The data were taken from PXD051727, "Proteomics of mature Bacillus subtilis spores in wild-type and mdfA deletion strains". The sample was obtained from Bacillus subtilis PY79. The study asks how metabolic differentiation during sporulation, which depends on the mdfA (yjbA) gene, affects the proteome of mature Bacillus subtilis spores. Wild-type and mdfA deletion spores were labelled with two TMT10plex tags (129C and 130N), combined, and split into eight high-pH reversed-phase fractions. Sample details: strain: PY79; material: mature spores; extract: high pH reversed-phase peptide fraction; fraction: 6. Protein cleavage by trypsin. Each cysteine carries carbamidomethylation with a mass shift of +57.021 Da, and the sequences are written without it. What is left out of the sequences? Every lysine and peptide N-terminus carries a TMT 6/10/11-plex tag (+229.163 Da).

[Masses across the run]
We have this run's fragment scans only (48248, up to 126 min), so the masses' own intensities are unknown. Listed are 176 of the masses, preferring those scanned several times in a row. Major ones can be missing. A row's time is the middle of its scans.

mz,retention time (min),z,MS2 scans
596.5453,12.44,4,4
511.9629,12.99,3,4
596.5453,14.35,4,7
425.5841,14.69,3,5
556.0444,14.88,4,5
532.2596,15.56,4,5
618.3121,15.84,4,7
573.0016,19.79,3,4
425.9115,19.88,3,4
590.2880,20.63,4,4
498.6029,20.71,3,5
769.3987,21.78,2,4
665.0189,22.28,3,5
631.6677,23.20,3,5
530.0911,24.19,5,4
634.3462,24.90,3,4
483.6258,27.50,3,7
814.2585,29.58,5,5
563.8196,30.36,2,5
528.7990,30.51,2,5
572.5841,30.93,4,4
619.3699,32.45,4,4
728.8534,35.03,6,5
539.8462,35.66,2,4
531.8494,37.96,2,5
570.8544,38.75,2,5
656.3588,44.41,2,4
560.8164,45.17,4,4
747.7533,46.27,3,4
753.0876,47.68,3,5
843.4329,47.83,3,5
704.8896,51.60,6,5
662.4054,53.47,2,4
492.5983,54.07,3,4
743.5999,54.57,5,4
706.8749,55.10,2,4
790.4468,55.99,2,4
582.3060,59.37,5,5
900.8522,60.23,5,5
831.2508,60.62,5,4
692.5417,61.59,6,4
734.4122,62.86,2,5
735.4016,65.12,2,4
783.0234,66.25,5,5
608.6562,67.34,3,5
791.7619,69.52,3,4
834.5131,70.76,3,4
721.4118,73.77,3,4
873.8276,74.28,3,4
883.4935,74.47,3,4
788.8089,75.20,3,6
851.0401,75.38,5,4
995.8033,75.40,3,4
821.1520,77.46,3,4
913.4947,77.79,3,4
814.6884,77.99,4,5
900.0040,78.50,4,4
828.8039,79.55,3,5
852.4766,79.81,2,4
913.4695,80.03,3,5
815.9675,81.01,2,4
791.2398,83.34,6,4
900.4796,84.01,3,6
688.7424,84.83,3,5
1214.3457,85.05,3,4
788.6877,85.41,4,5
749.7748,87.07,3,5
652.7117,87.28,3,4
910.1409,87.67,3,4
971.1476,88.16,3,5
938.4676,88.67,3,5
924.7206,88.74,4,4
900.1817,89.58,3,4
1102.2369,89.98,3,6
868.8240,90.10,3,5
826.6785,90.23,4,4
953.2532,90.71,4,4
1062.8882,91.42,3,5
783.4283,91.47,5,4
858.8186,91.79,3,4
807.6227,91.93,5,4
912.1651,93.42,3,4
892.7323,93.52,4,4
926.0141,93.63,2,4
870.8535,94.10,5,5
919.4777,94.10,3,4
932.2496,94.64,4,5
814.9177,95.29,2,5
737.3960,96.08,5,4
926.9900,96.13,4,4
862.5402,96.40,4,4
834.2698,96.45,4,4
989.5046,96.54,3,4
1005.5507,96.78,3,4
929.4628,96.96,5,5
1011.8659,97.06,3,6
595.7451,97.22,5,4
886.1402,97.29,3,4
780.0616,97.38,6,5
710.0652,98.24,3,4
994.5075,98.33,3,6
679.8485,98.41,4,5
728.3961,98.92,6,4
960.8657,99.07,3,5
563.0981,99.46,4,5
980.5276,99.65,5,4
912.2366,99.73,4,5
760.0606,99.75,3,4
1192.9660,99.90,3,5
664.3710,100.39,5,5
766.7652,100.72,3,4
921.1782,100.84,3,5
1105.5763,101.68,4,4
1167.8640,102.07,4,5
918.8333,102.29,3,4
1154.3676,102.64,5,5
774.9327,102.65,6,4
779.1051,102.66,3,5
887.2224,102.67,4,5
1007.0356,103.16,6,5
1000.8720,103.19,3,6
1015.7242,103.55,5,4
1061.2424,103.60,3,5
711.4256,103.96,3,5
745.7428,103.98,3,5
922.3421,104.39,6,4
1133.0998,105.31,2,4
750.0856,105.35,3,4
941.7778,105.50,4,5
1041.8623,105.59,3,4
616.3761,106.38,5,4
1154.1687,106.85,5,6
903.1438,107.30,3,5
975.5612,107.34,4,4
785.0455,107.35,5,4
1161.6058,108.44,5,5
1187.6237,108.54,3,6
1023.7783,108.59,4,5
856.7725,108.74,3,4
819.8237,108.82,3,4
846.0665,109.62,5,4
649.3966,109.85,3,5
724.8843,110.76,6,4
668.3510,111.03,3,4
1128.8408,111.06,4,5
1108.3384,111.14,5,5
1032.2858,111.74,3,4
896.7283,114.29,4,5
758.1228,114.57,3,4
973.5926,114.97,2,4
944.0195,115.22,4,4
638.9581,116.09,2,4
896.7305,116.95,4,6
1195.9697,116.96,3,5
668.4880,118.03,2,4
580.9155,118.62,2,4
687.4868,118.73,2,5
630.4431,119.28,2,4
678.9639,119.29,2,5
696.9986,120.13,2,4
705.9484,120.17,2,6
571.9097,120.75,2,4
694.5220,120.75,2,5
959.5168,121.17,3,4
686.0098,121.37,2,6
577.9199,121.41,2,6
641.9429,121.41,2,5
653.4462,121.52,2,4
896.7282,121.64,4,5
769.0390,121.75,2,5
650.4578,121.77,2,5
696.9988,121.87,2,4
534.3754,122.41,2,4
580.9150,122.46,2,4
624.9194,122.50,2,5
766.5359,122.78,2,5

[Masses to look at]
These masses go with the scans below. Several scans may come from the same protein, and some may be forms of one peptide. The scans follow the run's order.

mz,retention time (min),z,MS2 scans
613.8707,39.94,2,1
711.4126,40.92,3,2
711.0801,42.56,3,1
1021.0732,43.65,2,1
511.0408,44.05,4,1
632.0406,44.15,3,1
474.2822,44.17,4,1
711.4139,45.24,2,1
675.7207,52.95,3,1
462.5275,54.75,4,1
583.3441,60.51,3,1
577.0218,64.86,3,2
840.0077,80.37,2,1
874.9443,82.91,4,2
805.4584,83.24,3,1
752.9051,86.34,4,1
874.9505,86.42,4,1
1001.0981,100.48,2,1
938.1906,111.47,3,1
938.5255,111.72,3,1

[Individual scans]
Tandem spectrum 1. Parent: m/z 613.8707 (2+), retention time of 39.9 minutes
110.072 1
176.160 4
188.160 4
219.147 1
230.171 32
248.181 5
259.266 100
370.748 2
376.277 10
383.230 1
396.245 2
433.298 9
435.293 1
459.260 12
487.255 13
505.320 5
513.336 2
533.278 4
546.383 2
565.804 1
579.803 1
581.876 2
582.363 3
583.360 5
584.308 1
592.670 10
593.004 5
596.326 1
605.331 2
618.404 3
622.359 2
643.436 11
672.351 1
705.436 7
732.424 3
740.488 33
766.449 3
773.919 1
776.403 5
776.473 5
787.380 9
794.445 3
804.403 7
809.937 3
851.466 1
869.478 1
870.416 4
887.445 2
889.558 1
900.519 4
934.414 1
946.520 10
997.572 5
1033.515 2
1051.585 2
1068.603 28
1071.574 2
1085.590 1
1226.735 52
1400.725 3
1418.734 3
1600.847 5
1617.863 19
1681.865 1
Candidate peptides: {"PCPPIGK": "high"}
Source protein: Protein CotJA (cotJA, Q45536)
Ion assignments: 230.171 -> whole tag, 370.748 -> y5^2, 376.277 -> y1, 433.298 -> y2, 459.260 -> a2, 487.255 -> b2, 546.383 -> y3, 584.308 -> b3, 643.436 -> y4, 740.488 -> y5, 766.449 -> a5, 794.445 -> b5, 851.466 -> b6, 900.519 -> y6, 1226.735 -> p

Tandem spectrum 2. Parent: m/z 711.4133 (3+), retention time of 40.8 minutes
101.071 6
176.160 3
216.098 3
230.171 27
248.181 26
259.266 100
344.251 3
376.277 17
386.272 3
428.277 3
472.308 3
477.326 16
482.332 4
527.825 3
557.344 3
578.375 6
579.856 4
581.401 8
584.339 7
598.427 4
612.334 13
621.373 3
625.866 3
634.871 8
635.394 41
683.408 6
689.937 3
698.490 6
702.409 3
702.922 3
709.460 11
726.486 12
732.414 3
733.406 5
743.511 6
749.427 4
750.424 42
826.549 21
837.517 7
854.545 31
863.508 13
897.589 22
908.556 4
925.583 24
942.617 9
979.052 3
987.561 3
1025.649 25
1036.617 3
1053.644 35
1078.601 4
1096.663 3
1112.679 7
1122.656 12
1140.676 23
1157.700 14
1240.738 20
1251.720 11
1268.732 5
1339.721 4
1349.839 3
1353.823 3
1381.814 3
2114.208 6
Candidate peptides: {"RLVQQAQSQLN(deam)GTTK with an M+1 precursor": "fairly high"}
Source protein: Small, acid-soluble spore protein D (sspD, P04833)
Ion assignments: 101.071 -> immonium Q, 216.098 -> int(QS), 230.171 -> whole tag, 376.277 -> y1, 386.272 -> b1, 477.326 -> y2, 482.332 -> b2-NH3, 578.375 -> y3, 581.401 -> b3-NH3, 598.427 -> b3, 625.866 -> b9-H2O^2, 634.871 -> b9^2, 635.394 -> y4, 698.490 -> a4, 709.460 -> b4-NH3, 726.486 -> b4, 732.414 -> y5-H2O, 750.424 -> y5, 826.549 -> a5, 837.517 -> b5-NH3, 854.545 -> b5, 863.508 -> y6, 897.589 -> a6, 908.556 -> b6-NH3, 925.583 -> b6, 1025.649 -> a7, 1036.617 -> b7-NH3, 1053.644 -> b7, 1078.601 -> y8, 1112.679 -> a8, 1122.656 -> b8-H2O, 1140.676 -> b8, 1240.738 -> a9, 1268.732 -> b9, 1353.823 -> a10, 1381.814 -> b10

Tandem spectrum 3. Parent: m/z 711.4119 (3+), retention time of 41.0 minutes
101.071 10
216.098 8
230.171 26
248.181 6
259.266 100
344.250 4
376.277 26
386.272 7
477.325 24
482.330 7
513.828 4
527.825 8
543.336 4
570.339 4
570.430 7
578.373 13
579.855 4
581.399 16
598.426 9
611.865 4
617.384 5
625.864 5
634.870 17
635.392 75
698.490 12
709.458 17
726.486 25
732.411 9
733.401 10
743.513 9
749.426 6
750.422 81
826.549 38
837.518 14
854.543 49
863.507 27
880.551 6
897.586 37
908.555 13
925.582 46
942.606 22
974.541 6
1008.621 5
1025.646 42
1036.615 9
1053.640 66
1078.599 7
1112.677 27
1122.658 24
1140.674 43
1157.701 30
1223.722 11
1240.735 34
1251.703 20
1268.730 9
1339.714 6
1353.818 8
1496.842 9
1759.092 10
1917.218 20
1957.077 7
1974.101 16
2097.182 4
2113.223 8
Candidate peptides: {"RLVQQAQSQLN(deam)GTTK with an M+1 precursor": "fairly high"}
Source protein: Small, acid-soluble spore protein D (sspD, P04833)
Ion assignments: 101.071 -> immonium Q, 216.098 -> int(QS), 230.171 -> whole tag, 376.277 -> y1, 386.272 -> b1, 477.325 -> y2, 482.330 -> b2-NH3, 570.430 -> a3, 578.373 -> y3, 581.399 -> b3-NH3, 598.426 -> b3, 617.384 -> y4-H2O, 625.864 -> b9-H2O^2, 634.870 -> b9^2, 635.392 -> y4, 698.490 -> a4, 709.458 -> b4-NH3, 726.486 -> b4, 732.411 -> y5-H2O, 733.401 -> y5-NH3, 750.422 -> y5, 826.549 -> a5, 837.518 -> b5-NH3, 854.543 -> b5, 863.507 -> y6, 897.586 -> a6, 908.555 -> b6-NH3, 925.582 -> b6, 974.541 -> y7-NH3, 1025.646 -> a7, 1036.615 -> b7-NH3, 1053.640 -> b7, 1078.599 -> y8, 1112.677 -> a8, 1122.658 -> b8-H2O, 1140.674 -> b8, 1240.735 -> a9, 1251.703 -> b9-NH3, 1268.730 -> b9, 1496.842 -> b11

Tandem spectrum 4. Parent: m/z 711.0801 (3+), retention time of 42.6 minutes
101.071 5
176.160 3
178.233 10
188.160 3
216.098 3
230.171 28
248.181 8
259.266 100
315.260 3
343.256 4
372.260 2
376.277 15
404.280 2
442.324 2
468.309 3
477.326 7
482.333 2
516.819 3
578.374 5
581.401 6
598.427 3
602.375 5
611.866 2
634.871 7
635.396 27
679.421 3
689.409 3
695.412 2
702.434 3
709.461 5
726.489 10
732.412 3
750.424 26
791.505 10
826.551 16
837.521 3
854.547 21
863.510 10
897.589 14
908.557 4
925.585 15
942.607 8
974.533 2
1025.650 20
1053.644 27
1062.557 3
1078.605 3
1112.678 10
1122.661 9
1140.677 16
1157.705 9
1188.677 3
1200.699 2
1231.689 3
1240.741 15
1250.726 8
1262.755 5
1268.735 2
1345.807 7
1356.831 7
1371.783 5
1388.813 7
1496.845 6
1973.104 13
Candidate peptides: {"RLVQQAQSQLN(deam)GTTK": "high"}
Source protein: Small, acid-soluble spore protein D (sspD, P04833)
Ion assignments: 101.071 -> immonium Q, 216.098 -> int(QS), 230.171 -> whole tag, 376.277 -> y1, 477.326 -> y2, 482.333 -> b2-NH3, 578.374 -> y3, 581.401 -> b3-NH3, 598.427 -> b3, 634.871 -> b9^2, 635.396 -> y4, 709.461 -> b4-NH3, 726.489 -> b4, 732.412 -> y5-H2O, 750.424 -> y5, 826.551 -> a5, 837.521 -> b5-NH3, 854.547 -> b5, 863.510 -> y6, 897.589 -> a6, 908.557 -> b6-NH3, 925.585 -> b6, 974.533 -> y7-NH3, 1025.650 -> a7, 1053.644 -> b7, 1078.605 -> y8, 1112.678 -> a8, 1122.661 -> b8-H2O, 1140.677 -> b8, 1240.741 -> a9, 1250.726 -> b9-H2O, 1268.735 -> b9, 1496.845 -> b11

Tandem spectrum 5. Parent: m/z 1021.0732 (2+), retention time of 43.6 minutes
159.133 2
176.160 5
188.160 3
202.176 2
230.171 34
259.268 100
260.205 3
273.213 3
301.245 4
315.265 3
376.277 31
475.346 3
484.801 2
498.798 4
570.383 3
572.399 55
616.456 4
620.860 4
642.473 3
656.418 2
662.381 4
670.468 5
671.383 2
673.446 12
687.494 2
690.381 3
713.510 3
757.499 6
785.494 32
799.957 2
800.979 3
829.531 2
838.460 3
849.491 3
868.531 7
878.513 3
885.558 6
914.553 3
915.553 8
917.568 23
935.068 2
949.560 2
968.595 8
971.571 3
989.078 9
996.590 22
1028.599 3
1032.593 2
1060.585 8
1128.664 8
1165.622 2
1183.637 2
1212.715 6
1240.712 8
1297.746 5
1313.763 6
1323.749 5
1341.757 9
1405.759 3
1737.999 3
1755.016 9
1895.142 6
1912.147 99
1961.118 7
Candidate peptides: {"M(ox)KDM(ox)QPFTPVK": "high"}
Source protein: Protein CotJA (cotJA, Q45536)
Ion assignments: 230.171 -> whole tag, 376.277 -> y1, 475.346 -> y2, 572.399 -> y3, 656.418 -> y4-NH3, 670.468 -> b2-CH4SO, 673.446 -> y4, 785.494 -> b3-CH4SO, 849.491 -> b3, 917.568 -> y6, 989.078 -> p-CH4SO^2, 1028.599 -> y7-NH3, 1060.585 -> b5-CH4SO, 1128.664 -> y8-CH4SO, 1405.759 -> b8-CH4SO

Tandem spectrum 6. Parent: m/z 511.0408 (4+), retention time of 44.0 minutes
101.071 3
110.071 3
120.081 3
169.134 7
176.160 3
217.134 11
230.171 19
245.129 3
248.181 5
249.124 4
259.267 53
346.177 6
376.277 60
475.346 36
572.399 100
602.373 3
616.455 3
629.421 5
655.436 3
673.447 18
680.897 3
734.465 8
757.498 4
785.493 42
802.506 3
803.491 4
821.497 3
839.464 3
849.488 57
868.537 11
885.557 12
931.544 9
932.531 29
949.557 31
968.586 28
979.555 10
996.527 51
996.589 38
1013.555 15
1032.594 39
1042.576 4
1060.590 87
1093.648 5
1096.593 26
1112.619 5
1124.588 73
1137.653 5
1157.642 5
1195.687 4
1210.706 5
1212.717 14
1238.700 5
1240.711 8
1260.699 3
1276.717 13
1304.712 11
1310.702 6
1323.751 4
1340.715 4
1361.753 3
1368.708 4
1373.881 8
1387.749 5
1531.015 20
The same neutral mass as scan 5, in a different charge state and at about the same time. Shared peaks include scan 5's b3, y1, y2, y3 and y4.
Candidate peptides: {"M(ox)KDM(ox)QPFTPVK": "high"}
Source protein: Protein CotJA (cotJA, Q45536)
Ion assignments: 101.071 -> immonium Q, 120.081 -> immonium F, 230.171 -> whole tag, 346.177 -> int(PFT), 376.277 -> y1, 475.346 -> y2, 572.399 -> y3, 655.436 -> y4-H2O, 673.447 -> y4, 734.465 -> b2, 785.493 -> b3-CH4SO, 802.506 -> y5-H2O, 803.491 -> y5-NH3, 821.497 -> a3, 849.488 -> b3, 932.531 -> b4-CH4SO, 996.527 -> b4, 1060.590 -> b5-CH4SO, 1096.593 -> a5, 1124.588 -> b5, 1157.642 -> b6-CH4SO, 1304.712 -> b7-CH4SO, 1340.715 -> a7, 1368.708 -> b7

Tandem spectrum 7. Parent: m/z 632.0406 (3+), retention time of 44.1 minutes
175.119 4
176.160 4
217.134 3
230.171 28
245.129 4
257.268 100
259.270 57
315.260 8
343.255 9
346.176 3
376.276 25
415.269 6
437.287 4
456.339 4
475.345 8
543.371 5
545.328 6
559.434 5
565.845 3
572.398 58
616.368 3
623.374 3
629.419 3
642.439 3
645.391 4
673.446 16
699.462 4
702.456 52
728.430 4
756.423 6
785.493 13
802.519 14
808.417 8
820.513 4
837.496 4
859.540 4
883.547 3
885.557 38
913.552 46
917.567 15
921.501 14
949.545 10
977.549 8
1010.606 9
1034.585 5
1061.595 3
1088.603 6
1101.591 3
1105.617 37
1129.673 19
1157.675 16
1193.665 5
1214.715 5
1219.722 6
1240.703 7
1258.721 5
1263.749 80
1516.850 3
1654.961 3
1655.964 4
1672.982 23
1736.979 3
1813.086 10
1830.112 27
Compared with scan 5, the neutral mass is about 147.03 Da lighter. The peaks in common include that scan's y1, y2, y3, y4 and y6. Moved by the same mass: scan 5's b3 to 702.456 (b2 here).
Candidate peptides: {"KDM(ox)QPFTPVK": "high"}
Source protein: Protein CotJA (cotJA, Q45536)
Ion assignments: 230.171 -> whole tag, 346.176 -> int(PFT), 376.276 -> y1, 475.345 -> y2, 559.434 -> a1, 572.398 -> y3, 673.446 -> y4, 702.456 -> b2, 785.493 -> b3-CH4SO, 820.513 -> y5, 913.552 -> b4-CH4SO, 917.567 -> y6, 977.549 -> b4, 1010.606 -> b5-CH4SO, 1157.675 -> b6-CH4SO, 1258.721 -> b7-CH4SO
Apparently also in the isolation window: IISVGTTSTR, 2+, precursor 632.38. Ions: 175.119 -> y1, 456.339 -> b2, 543.371 -> b3, 642.439 -> b4, 699.462 -> b5, 808.417 -> y8, 921.501 -> y9

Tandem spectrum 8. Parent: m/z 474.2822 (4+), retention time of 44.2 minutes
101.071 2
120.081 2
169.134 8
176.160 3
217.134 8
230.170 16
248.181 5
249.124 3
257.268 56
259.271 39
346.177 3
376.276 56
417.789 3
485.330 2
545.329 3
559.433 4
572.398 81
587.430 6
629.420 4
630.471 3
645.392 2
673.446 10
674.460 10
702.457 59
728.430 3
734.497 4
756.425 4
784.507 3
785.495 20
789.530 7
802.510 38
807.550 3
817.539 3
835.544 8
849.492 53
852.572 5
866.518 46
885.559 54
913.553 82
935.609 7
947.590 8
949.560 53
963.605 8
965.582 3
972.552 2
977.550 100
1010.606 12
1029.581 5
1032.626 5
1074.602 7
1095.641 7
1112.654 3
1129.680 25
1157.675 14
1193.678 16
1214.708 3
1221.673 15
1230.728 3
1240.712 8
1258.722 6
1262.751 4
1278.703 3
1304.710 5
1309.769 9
Same neutral mass as scan 7, at another charge and at about the same time. Shared peaks include that scan's b2, b4, y1, y3 and y4.
Candidate peptides: {"KDM(ox)QPFTPVK": "high"}
Source protein: Protein CotJA (cotJA, Q45536)
Ion assignments: 101.071 -> immonium Q, 120.081 -> immonium F, 230.170 -> whole tag, 249.124 -> int(FT), 346.177 -> int(PFT), 376.276 -> y1, 559.433 -> a1, 572.398 -> y3, 587.430 -> b1, 673.446 -> y4, 674.460 -> a2, 702.457 -> b2, 785.495 -> b3-CH4SO, 802.510 -> y5-H2O, 849.492 -> b3, 913.553 -> b4-CH4SO, 949.560 -> a4, 977.550 -> b4, 1010.606 -> b5-CH4SO, 1074.602 -> b5, 1157.675 -> b6-CH4SO, 1193.678 -> a6, 1221.673 -> b6, 1258.722 -> b7-CH4SO, 1304.710 -> b7-H2O

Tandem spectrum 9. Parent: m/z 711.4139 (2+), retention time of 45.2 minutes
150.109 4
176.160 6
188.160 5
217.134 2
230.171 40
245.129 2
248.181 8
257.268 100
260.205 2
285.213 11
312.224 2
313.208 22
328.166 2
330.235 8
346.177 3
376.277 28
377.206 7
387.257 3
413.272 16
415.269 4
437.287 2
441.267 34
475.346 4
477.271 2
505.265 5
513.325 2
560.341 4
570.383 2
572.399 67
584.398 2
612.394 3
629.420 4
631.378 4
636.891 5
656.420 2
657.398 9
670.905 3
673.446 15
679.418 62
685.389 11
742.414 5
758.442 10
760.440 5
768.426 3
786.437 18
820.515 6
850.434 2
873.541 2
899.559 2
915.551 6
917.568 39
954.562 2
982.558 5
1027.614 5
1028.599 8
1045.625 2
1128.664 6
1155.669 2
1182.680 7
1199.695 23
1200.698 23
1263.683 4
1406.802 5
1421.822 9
Compared with scan 8, the neutral mass is about 472.29 Da lighter. Recurring here: that scan's y1, y3 and y4. Moved by the same mass: that scan's b3 to 377.206 (b1 here), b4 to 505.265 (b2 here).
Candidate peptides: {"M(ox)QPFTPVK": "high"}
Source protein: Protein CotJA (cotJA, Q45536)
Ion assignments: 230.171 -> whole tag, 328.166 -> int(PFT-H2O), 346.177 -> int(PFT), 376.277 -> y1, 377.206 -> b1, 441.267 -> b2-CH4SO, 475.346 -> y2, 477.271 -> a2, 505.265 -> b2, 572.399 -> y3, 656.420 -> y4-NH3, 673.446 -> y4, 679.418 -> p-CH4SO^2, 685.389 -> b4-CH4SO, 786.437 -> b5-CH4SO, 820.515 -> y5, 850.434 -> b5, 899.559 -> y6-H2O, 917.568 -> y6, 982.558 -> b7-CH4SO, 1027.614 -> y7-H2O, 1028.599 -> y7-NH3, 1045.625 -> y7, 1421.822 -> p

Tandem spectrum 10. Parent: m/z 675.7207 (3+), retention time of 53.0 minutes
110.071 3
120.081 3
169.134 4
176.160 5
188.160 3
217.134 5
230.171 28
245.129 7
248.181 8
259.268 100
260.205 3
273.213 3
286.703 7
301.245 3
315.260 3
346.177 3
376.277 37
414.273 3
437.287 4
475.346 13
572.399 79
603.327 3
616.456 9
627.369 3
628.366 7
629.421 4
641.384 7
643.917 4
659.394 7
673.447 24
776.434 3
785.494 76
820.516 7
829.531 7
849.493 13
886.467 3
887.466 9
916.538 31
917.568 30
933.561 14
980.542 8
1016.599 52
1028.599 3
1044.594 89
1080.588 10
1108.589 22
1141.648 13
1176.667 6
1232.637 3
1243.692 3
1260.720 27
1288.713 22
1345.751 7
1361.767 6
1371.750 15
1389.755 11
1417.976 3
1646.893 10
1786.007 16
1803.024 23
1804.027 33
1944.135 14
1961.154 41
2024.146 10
Relative to scan 5, this peptide measures about 15.99 Da lighter. The peaks in common include that scan's b3, y1, y2, y3, y4 and y6.
Candidate peptides: {"M(ox)KDMQPFTPVK": "high"}
Source protein: Protein CotJA (cotJA, Q45536)
Ion assignments: 120.081 -> immonium F, 230.171 -> whole tag, 286.703 -> y3^2, 346.177 -> int(PFT), 376.277 -> y1, 475.346 -> y2, 572.399 -> y3, 603.327 -> b6^2, 673.447 -> y4, 785.494 -> b3-CH4SO, 820.516 -> y5, 849.493 -> b3, 916.538 -> b4-CH4SO, 917.568 -> y6, 980.542 -> b4, 1028.599 -> y7-NH3, 1044.594 -> b5-CH4SO, 1108.589 -> b5, 1141.648 -> b6-CH4SO, 1176.667 -> y8, 1288.713 -> b7-CH4SO, 1389.755 -> b8-CH4SO

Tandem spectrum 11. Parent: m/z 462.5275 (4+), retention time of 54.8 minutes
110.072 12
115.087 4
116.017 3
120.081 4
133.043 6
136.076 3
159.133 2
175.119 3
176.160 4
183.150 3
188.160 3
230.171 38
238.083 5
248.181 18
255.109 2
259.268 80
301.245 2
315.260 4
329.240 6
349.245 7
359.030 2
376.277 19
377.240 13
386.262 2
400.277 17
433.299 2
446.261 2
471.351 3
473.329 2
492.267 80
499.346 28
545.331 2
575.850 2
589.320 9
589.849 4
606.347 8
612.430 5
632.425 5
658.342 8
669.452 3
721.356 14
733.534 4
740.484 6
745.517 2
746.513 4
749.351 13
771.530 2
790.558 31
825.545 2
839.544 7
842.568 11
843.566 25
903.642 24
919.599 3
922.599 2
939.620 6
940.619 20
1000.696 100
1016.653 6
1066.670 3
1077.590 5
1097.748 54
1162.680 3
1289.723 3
Candidate peptides: {"FDPCPPIGKK with an M+1 precursor": "high"}
Source protein: Protein CotJA (cotJA, Q45536)
Ion assignments: 120.081 -> immonium F, 133.043 -> immonium C(cam), 230.171 -> whole tag, 349.245 -> a1, 376.277 -> y1, 377.240 -> b1, 492.267 -> b2, 589.320 -> b3, 721.356 -> a4, 733.534 -> y2, 749.351 -> b4, 790.558 -> y3, 903.642 -> y4, 1000.696 -> y5, 1097.748 -> y6

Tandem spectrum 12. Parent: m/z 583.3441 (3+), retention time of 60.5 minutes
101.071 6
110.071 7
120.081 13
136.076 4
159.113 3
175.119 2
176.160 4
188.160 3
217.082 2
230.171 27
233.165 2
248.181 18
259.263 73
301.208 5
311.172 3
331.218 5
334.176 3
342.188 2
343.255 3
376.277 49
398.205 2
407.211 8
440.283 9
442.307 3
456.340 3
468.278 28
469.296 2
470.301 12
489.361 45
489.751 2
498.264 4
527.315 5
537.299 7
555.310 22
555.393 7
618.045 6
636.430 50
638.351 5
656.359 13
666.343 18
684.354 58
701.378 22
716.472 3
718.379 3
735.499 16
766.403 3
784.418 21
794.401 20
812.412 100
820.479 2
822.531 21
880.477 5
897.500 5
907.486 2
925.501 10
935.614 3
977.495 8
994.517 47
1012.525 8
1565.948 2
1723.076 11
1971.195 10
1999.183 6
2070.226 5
Candidate peptides: {"THSEQLSVFLK with an M+1 precursor": "high"}
Source protein: Uncharacterized membrane protein YkoX (ykoX, O34908)
Ion assignments: 101.071 -> immonium Q, 110.071 -> immonium H, 120.081 -> immonium F, 217.082 -> int(SE), 230.171 -> whole tag, 331.218 -> b1, 334.176 -> int(SVF), 376.277 -> y1, 440.283 -> a2, 468.278 -> b2, 489.361 -> y2, 527.315 -> a3, 537.299 -> b3-H2O, 555.310 -> b3, 636.430 -> y3, 656.359 -> a4, 666.343 -> b4-H2O, 684.354 -> b4, 735.499 -> y4, 784.418 -> a5, 794.401 -> b5-H2O, 812.412 -> b5, 822.531 -> y5, 897.500 -> a6, 907.486 -> b6-H2O, 925.501 -> b6, 935.614 -> y6, 994.517 -> b7-H2O, 1012.525 -> b7

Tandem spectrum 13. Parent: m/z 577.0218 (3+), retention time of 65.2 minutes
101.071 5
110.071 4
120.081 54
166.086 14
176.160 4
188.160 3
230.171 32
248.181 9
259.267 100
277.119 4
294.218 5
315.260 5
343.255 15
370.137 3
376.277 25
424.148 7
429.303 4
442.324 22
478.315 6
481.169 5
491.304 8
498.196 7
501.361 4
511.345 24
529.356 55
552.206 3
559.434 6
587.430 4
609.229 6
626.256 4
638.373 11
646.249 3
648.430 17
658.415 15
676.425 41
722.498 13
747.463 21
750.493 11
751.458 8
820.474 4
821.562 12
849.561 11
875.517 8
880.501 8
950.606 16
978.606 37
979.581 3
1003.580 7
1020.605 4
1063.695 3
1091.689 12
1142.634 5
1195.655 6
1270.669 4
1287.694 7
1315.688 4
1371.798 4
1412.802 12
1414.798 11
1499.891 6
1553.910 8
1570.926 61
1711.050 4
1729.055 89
Candidate peptides: {"KYVELFDK": "high"}
Source protein: Spore coat polysaccharide biosynthesis protein SpsB (spsB, P39622)
Ion assignments: 120.081 -> immonium F, 230.171 -> whole tag, 294.218 -> b1^2, 376.277 -> y1, 491.304 -> y2, 559.434 -> a1, 587.430 -> b1, 638.373 -> y3, 722.498 -> a2, 750.493 -> b2, 751.458 -> y4, 821.562 -> a3, 849.561 -> b3, 880.501 -> y5, 950.606 -> a4, 978.606 -> b4, 1063.695 -> a5, 1091.689 -> b5, 1142.634 -> y7, 1729.055 -> p

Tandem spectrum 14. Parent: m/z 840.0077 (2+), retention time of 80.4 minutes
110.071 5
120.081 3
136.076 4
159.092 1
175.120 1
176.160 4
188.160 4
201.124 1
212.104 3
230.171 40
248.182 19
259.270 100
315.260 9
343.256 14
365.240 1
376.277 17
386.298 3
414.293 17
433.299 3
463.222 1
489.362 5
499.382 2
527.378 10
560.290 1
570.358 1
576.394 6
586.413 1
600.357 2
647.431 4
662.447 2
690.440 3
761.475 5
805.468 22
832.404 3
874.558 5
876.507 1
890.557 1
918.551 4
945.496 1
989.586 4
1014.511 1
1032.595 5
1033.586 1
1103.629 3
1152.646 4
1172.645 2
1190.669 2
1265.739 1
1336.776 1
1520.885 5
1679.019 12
Candidate peptides: {"LALYDINASIK": "high"}
Source protein: Energy-coupling factor transporter ATP-binding protein EcfA2 (ecfAB, P70970)
Ion assignments: 136.076 -> immonium Y, 201.124 -> int(SI), 230.171 -> whole tag, 315.260 -> a1, 343.256 -> b1, 376.277 -> y1, 386.298 -> a2, 414.293 -> b2, 463.222 -> int(ALYD), 489.362 -> y2, 499.382 -> a3, 527.378 -> b3, 576.394 -> y3, 647.431 -> y4, 662.447 -> a4, 690.440 -> b4, 761.475 -> y5, 805.468 -> b5, 874.558 -> y6, 890.557 -> a6, 918.551 -> b6, 989.586 -> y7, 1032.595 -> b7, 1103.629 -> b8, 1152.646 -> y8, 1172.645 -> b9-H2O, 1190.669 -> b9, 1265.739 -> y9, 1336.776 -> y10, 1679.019 -> p

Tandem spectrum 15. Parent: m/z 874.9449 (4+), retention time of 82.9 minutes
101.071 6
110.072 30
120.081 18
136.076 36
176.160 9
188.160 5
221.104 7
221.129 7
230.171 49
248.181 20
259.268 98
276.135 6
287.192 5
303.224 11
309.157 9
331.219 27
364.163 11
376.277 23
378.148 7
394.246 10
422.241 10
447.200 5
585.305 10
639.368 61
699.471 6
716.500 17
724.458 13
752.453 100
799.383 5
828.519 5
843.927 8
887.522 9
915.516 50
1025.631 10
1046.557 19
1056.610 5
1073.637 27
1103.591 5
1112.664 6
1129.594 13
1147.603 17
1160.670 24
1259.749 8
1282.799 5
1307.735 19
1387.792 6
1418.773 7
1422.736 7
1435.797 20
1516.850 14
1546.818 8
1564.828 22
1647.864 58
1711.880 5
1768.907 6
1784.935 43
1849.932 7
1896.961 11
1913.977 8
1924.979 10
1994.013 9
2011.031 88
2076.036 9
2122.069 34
Candidate peptides: {"TPPNLYMTFQPEHM(ox)EQFSPMEALRK": "high"}
Source protein: Protein CotJA (cotJA, Q45536)
Ion assignments: 101.071 -> immonium Q, 110.072 -> immonium H, 120.081 -> immonium F, 136.076 -> immonium Y, 230.171 -> whole tag, 276.135 -> int(FQ), 303.224 -> a1, 309.157 -> int(PPN), 331.219 -> b1, 364.163 -> int(PEH), 376.277 -> y1, 422.241 -> int(PPNL), 585.305 -> int(PPNLY), 639.368 -> b4, 699.471 -> y4-NH3, 716.500 -> y4, 724.458 -> a5, 752.453 -> b5, 828.519 -> y5-NH3, 887.522 -> a6, 915.516 -> b6, 1046.557 -> b7, 1056.610 -> y7-NH3, 1073.637 -> y7, 1129.594 -> b8-H2O, 1147.603 -> b8, 1160.670 -> y8, 1307.735 -> y9, 1418.773 -> y10-NH3, 1422.736 -> b10, 1435.797 -> y10, 1546.818 -> y11-H2O, 1564.828 -> y11, 1711.880 -> y12, 1784.935 -> y13-CH4SO, 1913.977 -> y14-CH4SO, 2011.031 -> y15-CH4SO

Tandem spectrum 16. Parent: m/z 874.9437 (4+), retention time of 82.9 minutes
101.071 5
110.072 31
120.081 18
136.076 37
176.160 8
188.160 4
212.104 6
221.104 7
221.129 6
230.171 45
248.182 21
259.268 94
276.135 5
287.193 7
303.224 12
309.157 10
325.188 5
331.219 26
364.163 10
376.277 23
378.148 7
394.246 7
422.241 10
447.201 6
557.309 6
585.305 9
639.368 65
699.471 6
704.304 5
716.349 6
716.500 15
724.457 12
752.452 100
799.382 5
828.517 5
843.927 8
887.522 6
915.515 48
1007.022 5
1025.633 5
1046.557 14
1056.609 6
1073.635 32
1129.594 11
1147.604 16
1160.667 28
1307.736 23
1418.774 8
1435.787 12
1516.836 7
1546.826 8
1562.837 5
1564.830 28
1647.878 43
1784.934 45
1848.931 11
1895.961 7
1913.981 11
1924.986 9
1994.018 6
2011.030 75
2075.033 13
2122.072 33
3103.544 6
Same precursor as scan 15 and at about the same time. Shared peaks include that scan's b8, y1, y4, y7, y8, y9, y10 and y11.
Candidate peptides: {"TPPNLYMTFQPEHM(ox)EQFSPMEALRK": "high"}
Source protein: Protein CotJA (cotJA, Q45536)
Ion assignments: 101.071 -> immonium Q, 110.072 -> immonium H, 120.081 -> immonium F, 136.076 -> immonium Y, 212.104 -> int(PN), 230.171 -> whole tag, 276.135 -> int(FQ), 303.224 -> a1, 309.157 -> int(PPN), 325.188 -> int(PNL), 331.219 -> b1, 364.163 -> int(PEH), 376.277 -> y1, 422.241 -> int(PPNL), 585.305 -> int(PPNLY), 639.368 -> b4, 699.471 -> y4-NH3, 716.349 -> int(PPNLYM), 716.500 -> y4, 724.457 -> a5, 752.452 -> b5, 828.517 -> y5-NH3, 887.522 -> a6, 915.515 -> b6, 1046.557 -> b7, 1056.609 -> y7-NH3, 1073.635 -> y7, 1129.594 -> b8-H2O, 1147.604 -> b8, 1160.667 -> y8, 1307.736 -> y9, 1418.774 -> y10-NH3, 1435.787 -> y10, 1546.826 -> y11-H2O, 1564.830 -> y11, 1647.878 -> y12-CH4SO, 1784.934 -> y13-CH4SO, 1848.931 -> y13, 1913.981 -> y14-CH4SO, 2011.030 -> y15-CH4SO, 2075.033 -> y15

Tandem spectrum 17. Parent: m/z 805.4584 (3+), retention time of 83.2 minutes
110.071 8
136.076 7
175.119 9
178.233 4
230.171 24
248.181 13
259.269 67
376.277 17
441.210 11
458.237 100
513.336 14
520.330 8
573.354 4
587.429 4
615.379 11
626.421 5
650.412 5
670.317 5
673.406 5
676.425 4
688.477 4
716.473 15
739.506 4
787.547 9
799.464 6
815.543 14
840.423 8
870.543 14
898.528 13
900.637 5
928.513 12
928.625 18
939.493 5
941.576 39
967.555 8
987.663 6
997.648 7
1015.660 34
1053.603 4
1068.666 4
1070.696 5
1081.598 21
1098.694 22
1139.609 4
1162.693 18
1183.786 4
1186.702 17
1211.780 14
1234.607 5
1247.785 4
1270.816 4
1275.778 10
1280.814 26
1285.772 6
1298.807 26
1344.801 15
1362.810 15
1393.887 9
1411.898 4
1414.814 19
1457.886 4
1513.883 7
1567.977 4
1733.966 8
Candidate peptides: {"KEVLSM(ox)LSLVGIPDPGER": "fairly high"}
Source protein: Dipeptide transport ATP-binding protein DppD (dppD, P26905)
Ion assignments: 175.119 -> y1, 230.171 -> whole tag, 441.210 -> y4-NH3, 458.237 -> y4, 587.429 -> b1, 670.317 -> y6, 688.477 -> a2, 716.473 -> b2, 787.547 -> a3, 799.464 -> p-H2O^3, 815.543 -> b3, 840.423 -> y8, 928.625 -> b4, 939.493 -> y9, 987.663 -> a5, 997.648 -> b5-H2O, 1015.660 -> b5, 1098.694 -> b6-CH4SO, 1139.609 -> y11, 1162.693 -> b6, 1211.780 -> b7-CH4SO, 1247.785 -> a7, 1275.778 -> b7, 1298.807 -> b8-CH4SO, 1344.801 -> b8-H2O, 1362.810 -> b8, 1411.898 -> b9-CH4SO, 1457.886 -> b9-H2O, 1567.977 -> b11-CH4SO

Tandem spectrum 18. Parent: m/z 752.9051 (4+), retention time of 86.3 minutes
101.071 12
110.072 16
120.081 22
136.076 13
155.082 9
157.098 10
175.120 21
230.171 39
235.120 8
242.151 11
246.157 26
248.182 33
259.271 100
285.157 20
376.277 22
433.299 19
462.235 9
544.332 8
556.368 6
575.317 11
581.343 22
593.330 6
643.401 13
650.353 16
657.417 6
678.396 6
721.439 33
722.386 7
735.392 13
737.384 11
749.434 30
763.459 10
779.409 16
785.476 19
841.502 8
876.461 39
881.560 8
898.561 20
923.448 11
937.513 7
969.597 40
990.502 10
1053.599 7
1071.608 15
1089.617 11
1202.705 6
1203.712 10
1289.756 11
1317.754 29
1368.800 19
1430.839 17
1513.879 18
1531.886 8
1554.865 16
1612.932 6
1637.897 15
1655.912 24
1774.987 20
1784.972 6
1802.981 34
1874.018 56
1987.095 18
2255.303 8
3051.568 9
Candidate peptides: {"GVSFDLYKGETFAIVGESGCGK": "high"}
Source protein: Dipeptide transport ATP-binding protein DppD (dppD, P26905)
Ion assignments: 120.081 -> immonium F, 136.076 -> immonium Y, 230.171 -> whole tag, 376.277 -> y1, 433.299 -> y2, 593.330 -> y3, 650.353 -> y4, 735.392 -> b5, 737.384 -> y5, 923.448 -> y7, 937.513 -> b13^2, 1368.800 -> b8, 1554.865 -> b10, 1637.897 -> b11-H2O, 1655.912 -> b11, 1774.987 -> a12, 1784.972 -> b12-H2O, 1802.981 -> b12, 1874.018 -> b13, 1987.095 -> b14
Apparently also in the isolation window: NISIQLAPHNITVNCLNPGFIATDR, 4+, precursor 752.66. Ions: 175.120 -> y1, 462.235 -> y4, 544.332 -> b3, 575.317 -> y5, 657.417 -> b4, 722.386 -> y6, 779.409 -> y7, 785.476 -> b5, 876.461 -> y8, 898.561 -> b6, 969.597 -> b7, 990.502 -> y9, 1203.712 -> b9, 1317.754 -> b10, 1430.839 -> b11, 1531.886 -> b12

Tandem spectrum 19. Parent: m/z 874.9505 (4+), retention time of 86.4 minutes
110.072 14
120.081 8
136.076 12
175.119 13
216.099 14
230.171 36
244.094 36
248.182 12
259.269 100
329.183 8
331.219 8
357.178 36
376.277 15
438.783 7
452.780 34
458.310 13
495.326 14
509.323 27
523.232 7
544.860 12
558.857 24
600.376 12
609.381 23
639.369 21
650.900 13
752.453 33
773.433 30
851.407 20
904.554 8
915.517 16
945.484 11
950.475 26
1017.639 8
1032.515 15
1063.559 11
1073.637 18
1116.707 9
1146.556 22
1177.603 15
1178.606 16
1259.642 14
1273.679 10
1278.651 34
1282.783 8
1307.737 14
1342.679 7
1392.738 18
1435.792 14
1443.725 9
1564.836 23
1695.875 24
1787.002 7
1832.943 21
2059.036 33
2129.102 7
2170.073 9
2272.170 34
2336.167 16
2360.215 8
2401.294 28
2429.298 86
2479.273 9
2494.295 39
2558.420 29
The same precursor as scan 15, but 4 min later. A modification may sit on another residue here, which would move the fragments between the two sites. Recurring here: that scan's b4, b5, b6, y1, y7, y9, y10 and y11.
Candidate peptides: {"TPPNLYM(ox)TFQPEHMEQFSPMEALRK": "fairly high"}
Source protein: Protein CotJA (cotJA, Q45536)
Ion assignments: 110.072 -> immonium H, 120.081 -> immonium F, 136.076 -> immonium Y, 230.171 -> whole tag, 331.219 -> b1, 376.277 -> y1, 639.369 -> b4, 752.453 -> b5, 915.517 -> b6, 1073.637 -> y7, 1307.737 -> y9, 1435.792 -> y10, 1564.836 -> y11, 1695.875 -> y12, 1832.943 -> y13, 2059.036 -> y15, 2170.073 -> y16-NH3

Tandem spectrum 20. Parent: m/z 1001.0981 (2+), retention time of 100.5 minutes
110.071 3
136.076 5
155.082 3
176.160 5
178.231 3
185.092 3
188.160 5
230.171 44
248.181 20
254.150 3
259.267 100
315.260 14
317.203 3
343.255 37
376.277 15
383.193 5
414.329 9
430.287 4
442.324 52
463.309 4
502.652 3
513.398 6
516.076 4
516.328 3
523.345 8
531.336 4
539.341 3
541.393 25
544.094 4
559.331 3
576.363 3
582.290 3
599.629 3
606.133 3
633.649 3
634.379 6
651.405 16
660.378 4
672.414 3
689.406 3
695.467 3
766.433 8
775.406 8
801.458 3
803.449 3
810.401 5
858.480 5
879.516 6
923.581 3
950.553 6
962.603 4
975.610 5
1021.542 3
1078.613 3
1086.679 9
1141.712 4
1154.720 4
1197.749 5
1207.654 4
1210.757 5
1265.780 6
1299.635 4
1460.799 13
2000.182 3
Candidate peptides: {"LVVPGVEQALDQFK": "fairly high"}
Source protein: Small, acid-soluble spore protein D (sspD, P04833)
Ion assignments: 155.082 -> int(PG), 230.171 -> whole tag, 254.150 -> int(VPG), 315.260 -> a1, 343.255 -> b1, 376.277 -> y1, 383.193 -> int(PGVE), 414.329 -> a2, 442.324 -> b2, 513.398 -> a3, 523.345 -> y2, 541.393 -> b3, 582.290 -> int(PGVEQA), 634.379 -> y3-NH3, 651.405 -> y3, 695.467 -> b5, 766.433 -> y4, 879.516 -> y5, 923.581 -> b7, 950.553 -> y6, 1078.613 -> y7, 1207.654 -> y8, 1460.799 -> y11

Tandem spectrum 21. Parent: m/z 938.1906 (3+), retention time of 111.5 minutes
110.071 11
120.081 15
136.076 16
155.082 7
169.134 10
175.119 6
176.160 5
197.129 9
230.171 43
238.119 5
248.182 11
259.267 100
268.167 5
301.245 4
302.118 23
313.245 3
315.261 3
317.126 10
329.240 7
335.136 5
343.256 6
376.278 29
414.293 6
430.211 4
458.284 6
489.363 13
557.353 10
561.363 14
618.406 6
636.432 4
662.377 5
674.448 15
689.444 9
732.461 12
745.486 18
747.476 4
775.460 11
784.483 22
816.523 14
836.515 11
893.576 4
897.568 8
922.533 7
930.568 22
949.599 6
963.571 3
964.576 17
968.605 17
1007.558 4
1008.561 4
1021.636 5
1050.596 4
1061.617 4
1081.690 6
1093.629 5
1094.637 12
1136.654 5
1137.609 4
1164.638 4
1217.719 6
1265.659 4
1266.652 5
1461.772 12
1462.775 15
Candidate peptides: {"LAFIAANYPVAESTN(deam)ALFAELK": "medium", "LAFIAANYPVAESTNALFAELK with an M+1 precursor": "very low"}
The extra dalton could be deamidation or an isotope peak.
Source protein: Spore coat polysaccharide biosynthesis protein SpsB (spsB, P39622)
Ion assignments for the first candidate: 120.081 -> immonium F, 136.076 -> immonium Y, 230.171 -> whole tag, 268.167 -> int(PVA), 315.261 -> a1, 343.256 -> b1, 376.278 -> y1, 414.293 -> b2, 489.363 -> y2, 561.363 -> b3, 618.406 -> y3, 662.377 -> y10^2, 674.448 -> b4, 689.444 -> y4, 745.486 -> b5, 816.523 -> b6, 836.515 -> y5, 930.568 -> b7, 949.599 -> y6, 1093.629 -> b8

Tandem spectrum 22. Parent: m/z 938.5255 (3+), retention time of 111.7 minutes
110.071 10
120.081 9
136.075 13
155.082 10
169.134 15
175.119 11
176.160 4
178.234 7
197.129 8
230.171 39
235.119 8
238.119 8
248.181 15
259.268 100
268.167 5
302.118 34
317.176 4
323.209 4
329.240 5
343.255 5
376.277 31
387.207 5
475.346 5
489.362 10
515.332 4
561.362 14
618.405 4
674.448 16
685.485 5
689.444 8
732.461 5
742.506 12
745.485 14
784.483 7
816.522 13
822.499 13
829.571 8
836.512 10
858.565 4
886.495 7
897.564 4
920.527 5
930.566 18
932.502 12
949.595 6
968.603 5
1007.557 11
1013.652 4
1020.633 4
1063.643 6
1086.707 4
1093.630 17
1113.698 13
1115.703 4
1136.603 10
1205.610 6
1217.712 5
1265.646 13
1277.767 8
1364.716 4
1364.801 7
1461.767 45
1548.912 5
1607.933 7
Candidate peptides: {"LAFIAANYPVAESTN(deam)ALFAELK with an M+1 precursor": "medium", "LAFIAANYPVAESTNALFAELK with an M+2 precursor": "very low"}
The extra dalton could be deamidation or an isotope peak.
Source protein: Spore coat polysaccharide biosynthesis protein SpsB (spsB, P39622)
Ion assignments for the first candidate: 120.081 -> immonium F, 136.075 -> immonium Y, 230.171 -> whole tag, 268.167 -> int(PVA), 343.255 -> b1, 376.277 -> y1, 489.362 -> y2, 561.362 -> b3, 618.405 -> y3, 674.448 -> b4, 689.444 -> y4, 745.485 -> b5, 816.522 -> b6, 836.512 -> y5, 930.566 -> b7, 949.595 -> y6, 1020.633 -> y7, 1093.630 -> b8

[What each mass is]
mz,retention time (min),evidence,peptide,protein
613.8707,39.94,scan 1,PCPPIGK,cotJA
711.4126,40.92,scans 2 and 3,RLVQQAQSQLN(deam)GTTK with an M+1 precursor,sspD
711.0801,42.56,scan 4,RLVQQAQSQLN(deam)GTTK,sspD
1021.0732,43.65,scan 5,M(ox)KDM(ox)QPFTPVK,cotJA
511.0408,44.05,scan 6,M(ox)KDM(ox)QPFTPVK,cotJA
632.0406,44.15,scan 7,KDM(ox)QPFTPVK,cotJA
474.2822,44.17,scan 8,KDM(ox)QPFTPVK,cotJA
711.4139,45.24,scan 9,M(ox)QPFTPVK,cotJA
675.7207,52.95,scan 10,M(ox)KDMQPFTPVK,cotJA
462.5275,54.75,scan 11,FDPCPPIGKK with an M+1 precursor,cotJA
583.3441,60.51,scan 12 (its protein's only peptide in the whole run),THSEQLSVFLK with an M+1 precursor,ykoX (rests on one peptide)
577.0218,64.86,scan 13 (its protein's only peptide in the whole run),KYVELFDK,spsB (rests on one peptide)
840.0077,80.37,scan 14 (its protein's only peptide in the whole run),LALYDINASIK,ecfAB (rests on one peptide)
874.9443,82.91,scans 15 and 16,TPPNLYMTFQPEHM(ox)EQFSPMEALRK,cotJA
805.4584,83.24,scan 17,KEVLSM(ox)LSLVGIPDPGER,dppD
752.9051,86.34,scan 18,GVSFDLYKGETFAIVGESGCGK,dppD
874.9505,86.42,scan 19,TPPNLYM(ox)TFQPEHMEQFSPMEALRK,cotJA
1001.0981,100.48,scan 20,LVVPGVEQALDQFK,sspD
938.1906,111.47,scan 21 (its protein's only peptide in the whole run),LAFIAANYPVAESTN(deam)ALFAELK (uncertain),spsB (rests on one peptide)
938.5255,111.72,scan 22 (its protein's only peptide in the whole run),LAFIAANYPVAESTN(deam)ALFAELK with an M+1 precursor (uncertain),spsB (rests on one peptide)

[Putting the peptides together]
- Scans 1, 5, 6, 7, 8, 9, 10, 11, 15, 16 and 19: 6 peptides of Protein CotJA (cotJA, Q45536). These scans cover residues 1-11, 20-29 and 33-57 of its 82 residues.
- Scans 2, 3, 4 and 20: 2 peptides of Small, acid-soluble spore protein D (sspD, P04833). These scans cover residues 7-20 and 50-64 of its 64 residues.
- Scans 13, 21 and 22: 2 peptides of Spore coat polysaccharide biosynthesis protein SpsB (spsB, P39622). These scans cover residues 14-21 and 440-461 of its 474 residues.
- Scans 17 and 18: 2 peptides of Dipeptide transport ATP-binding protein DppD (dppD, P26905). These scans cover residues 26-47 and 131-148 of its 335 residues.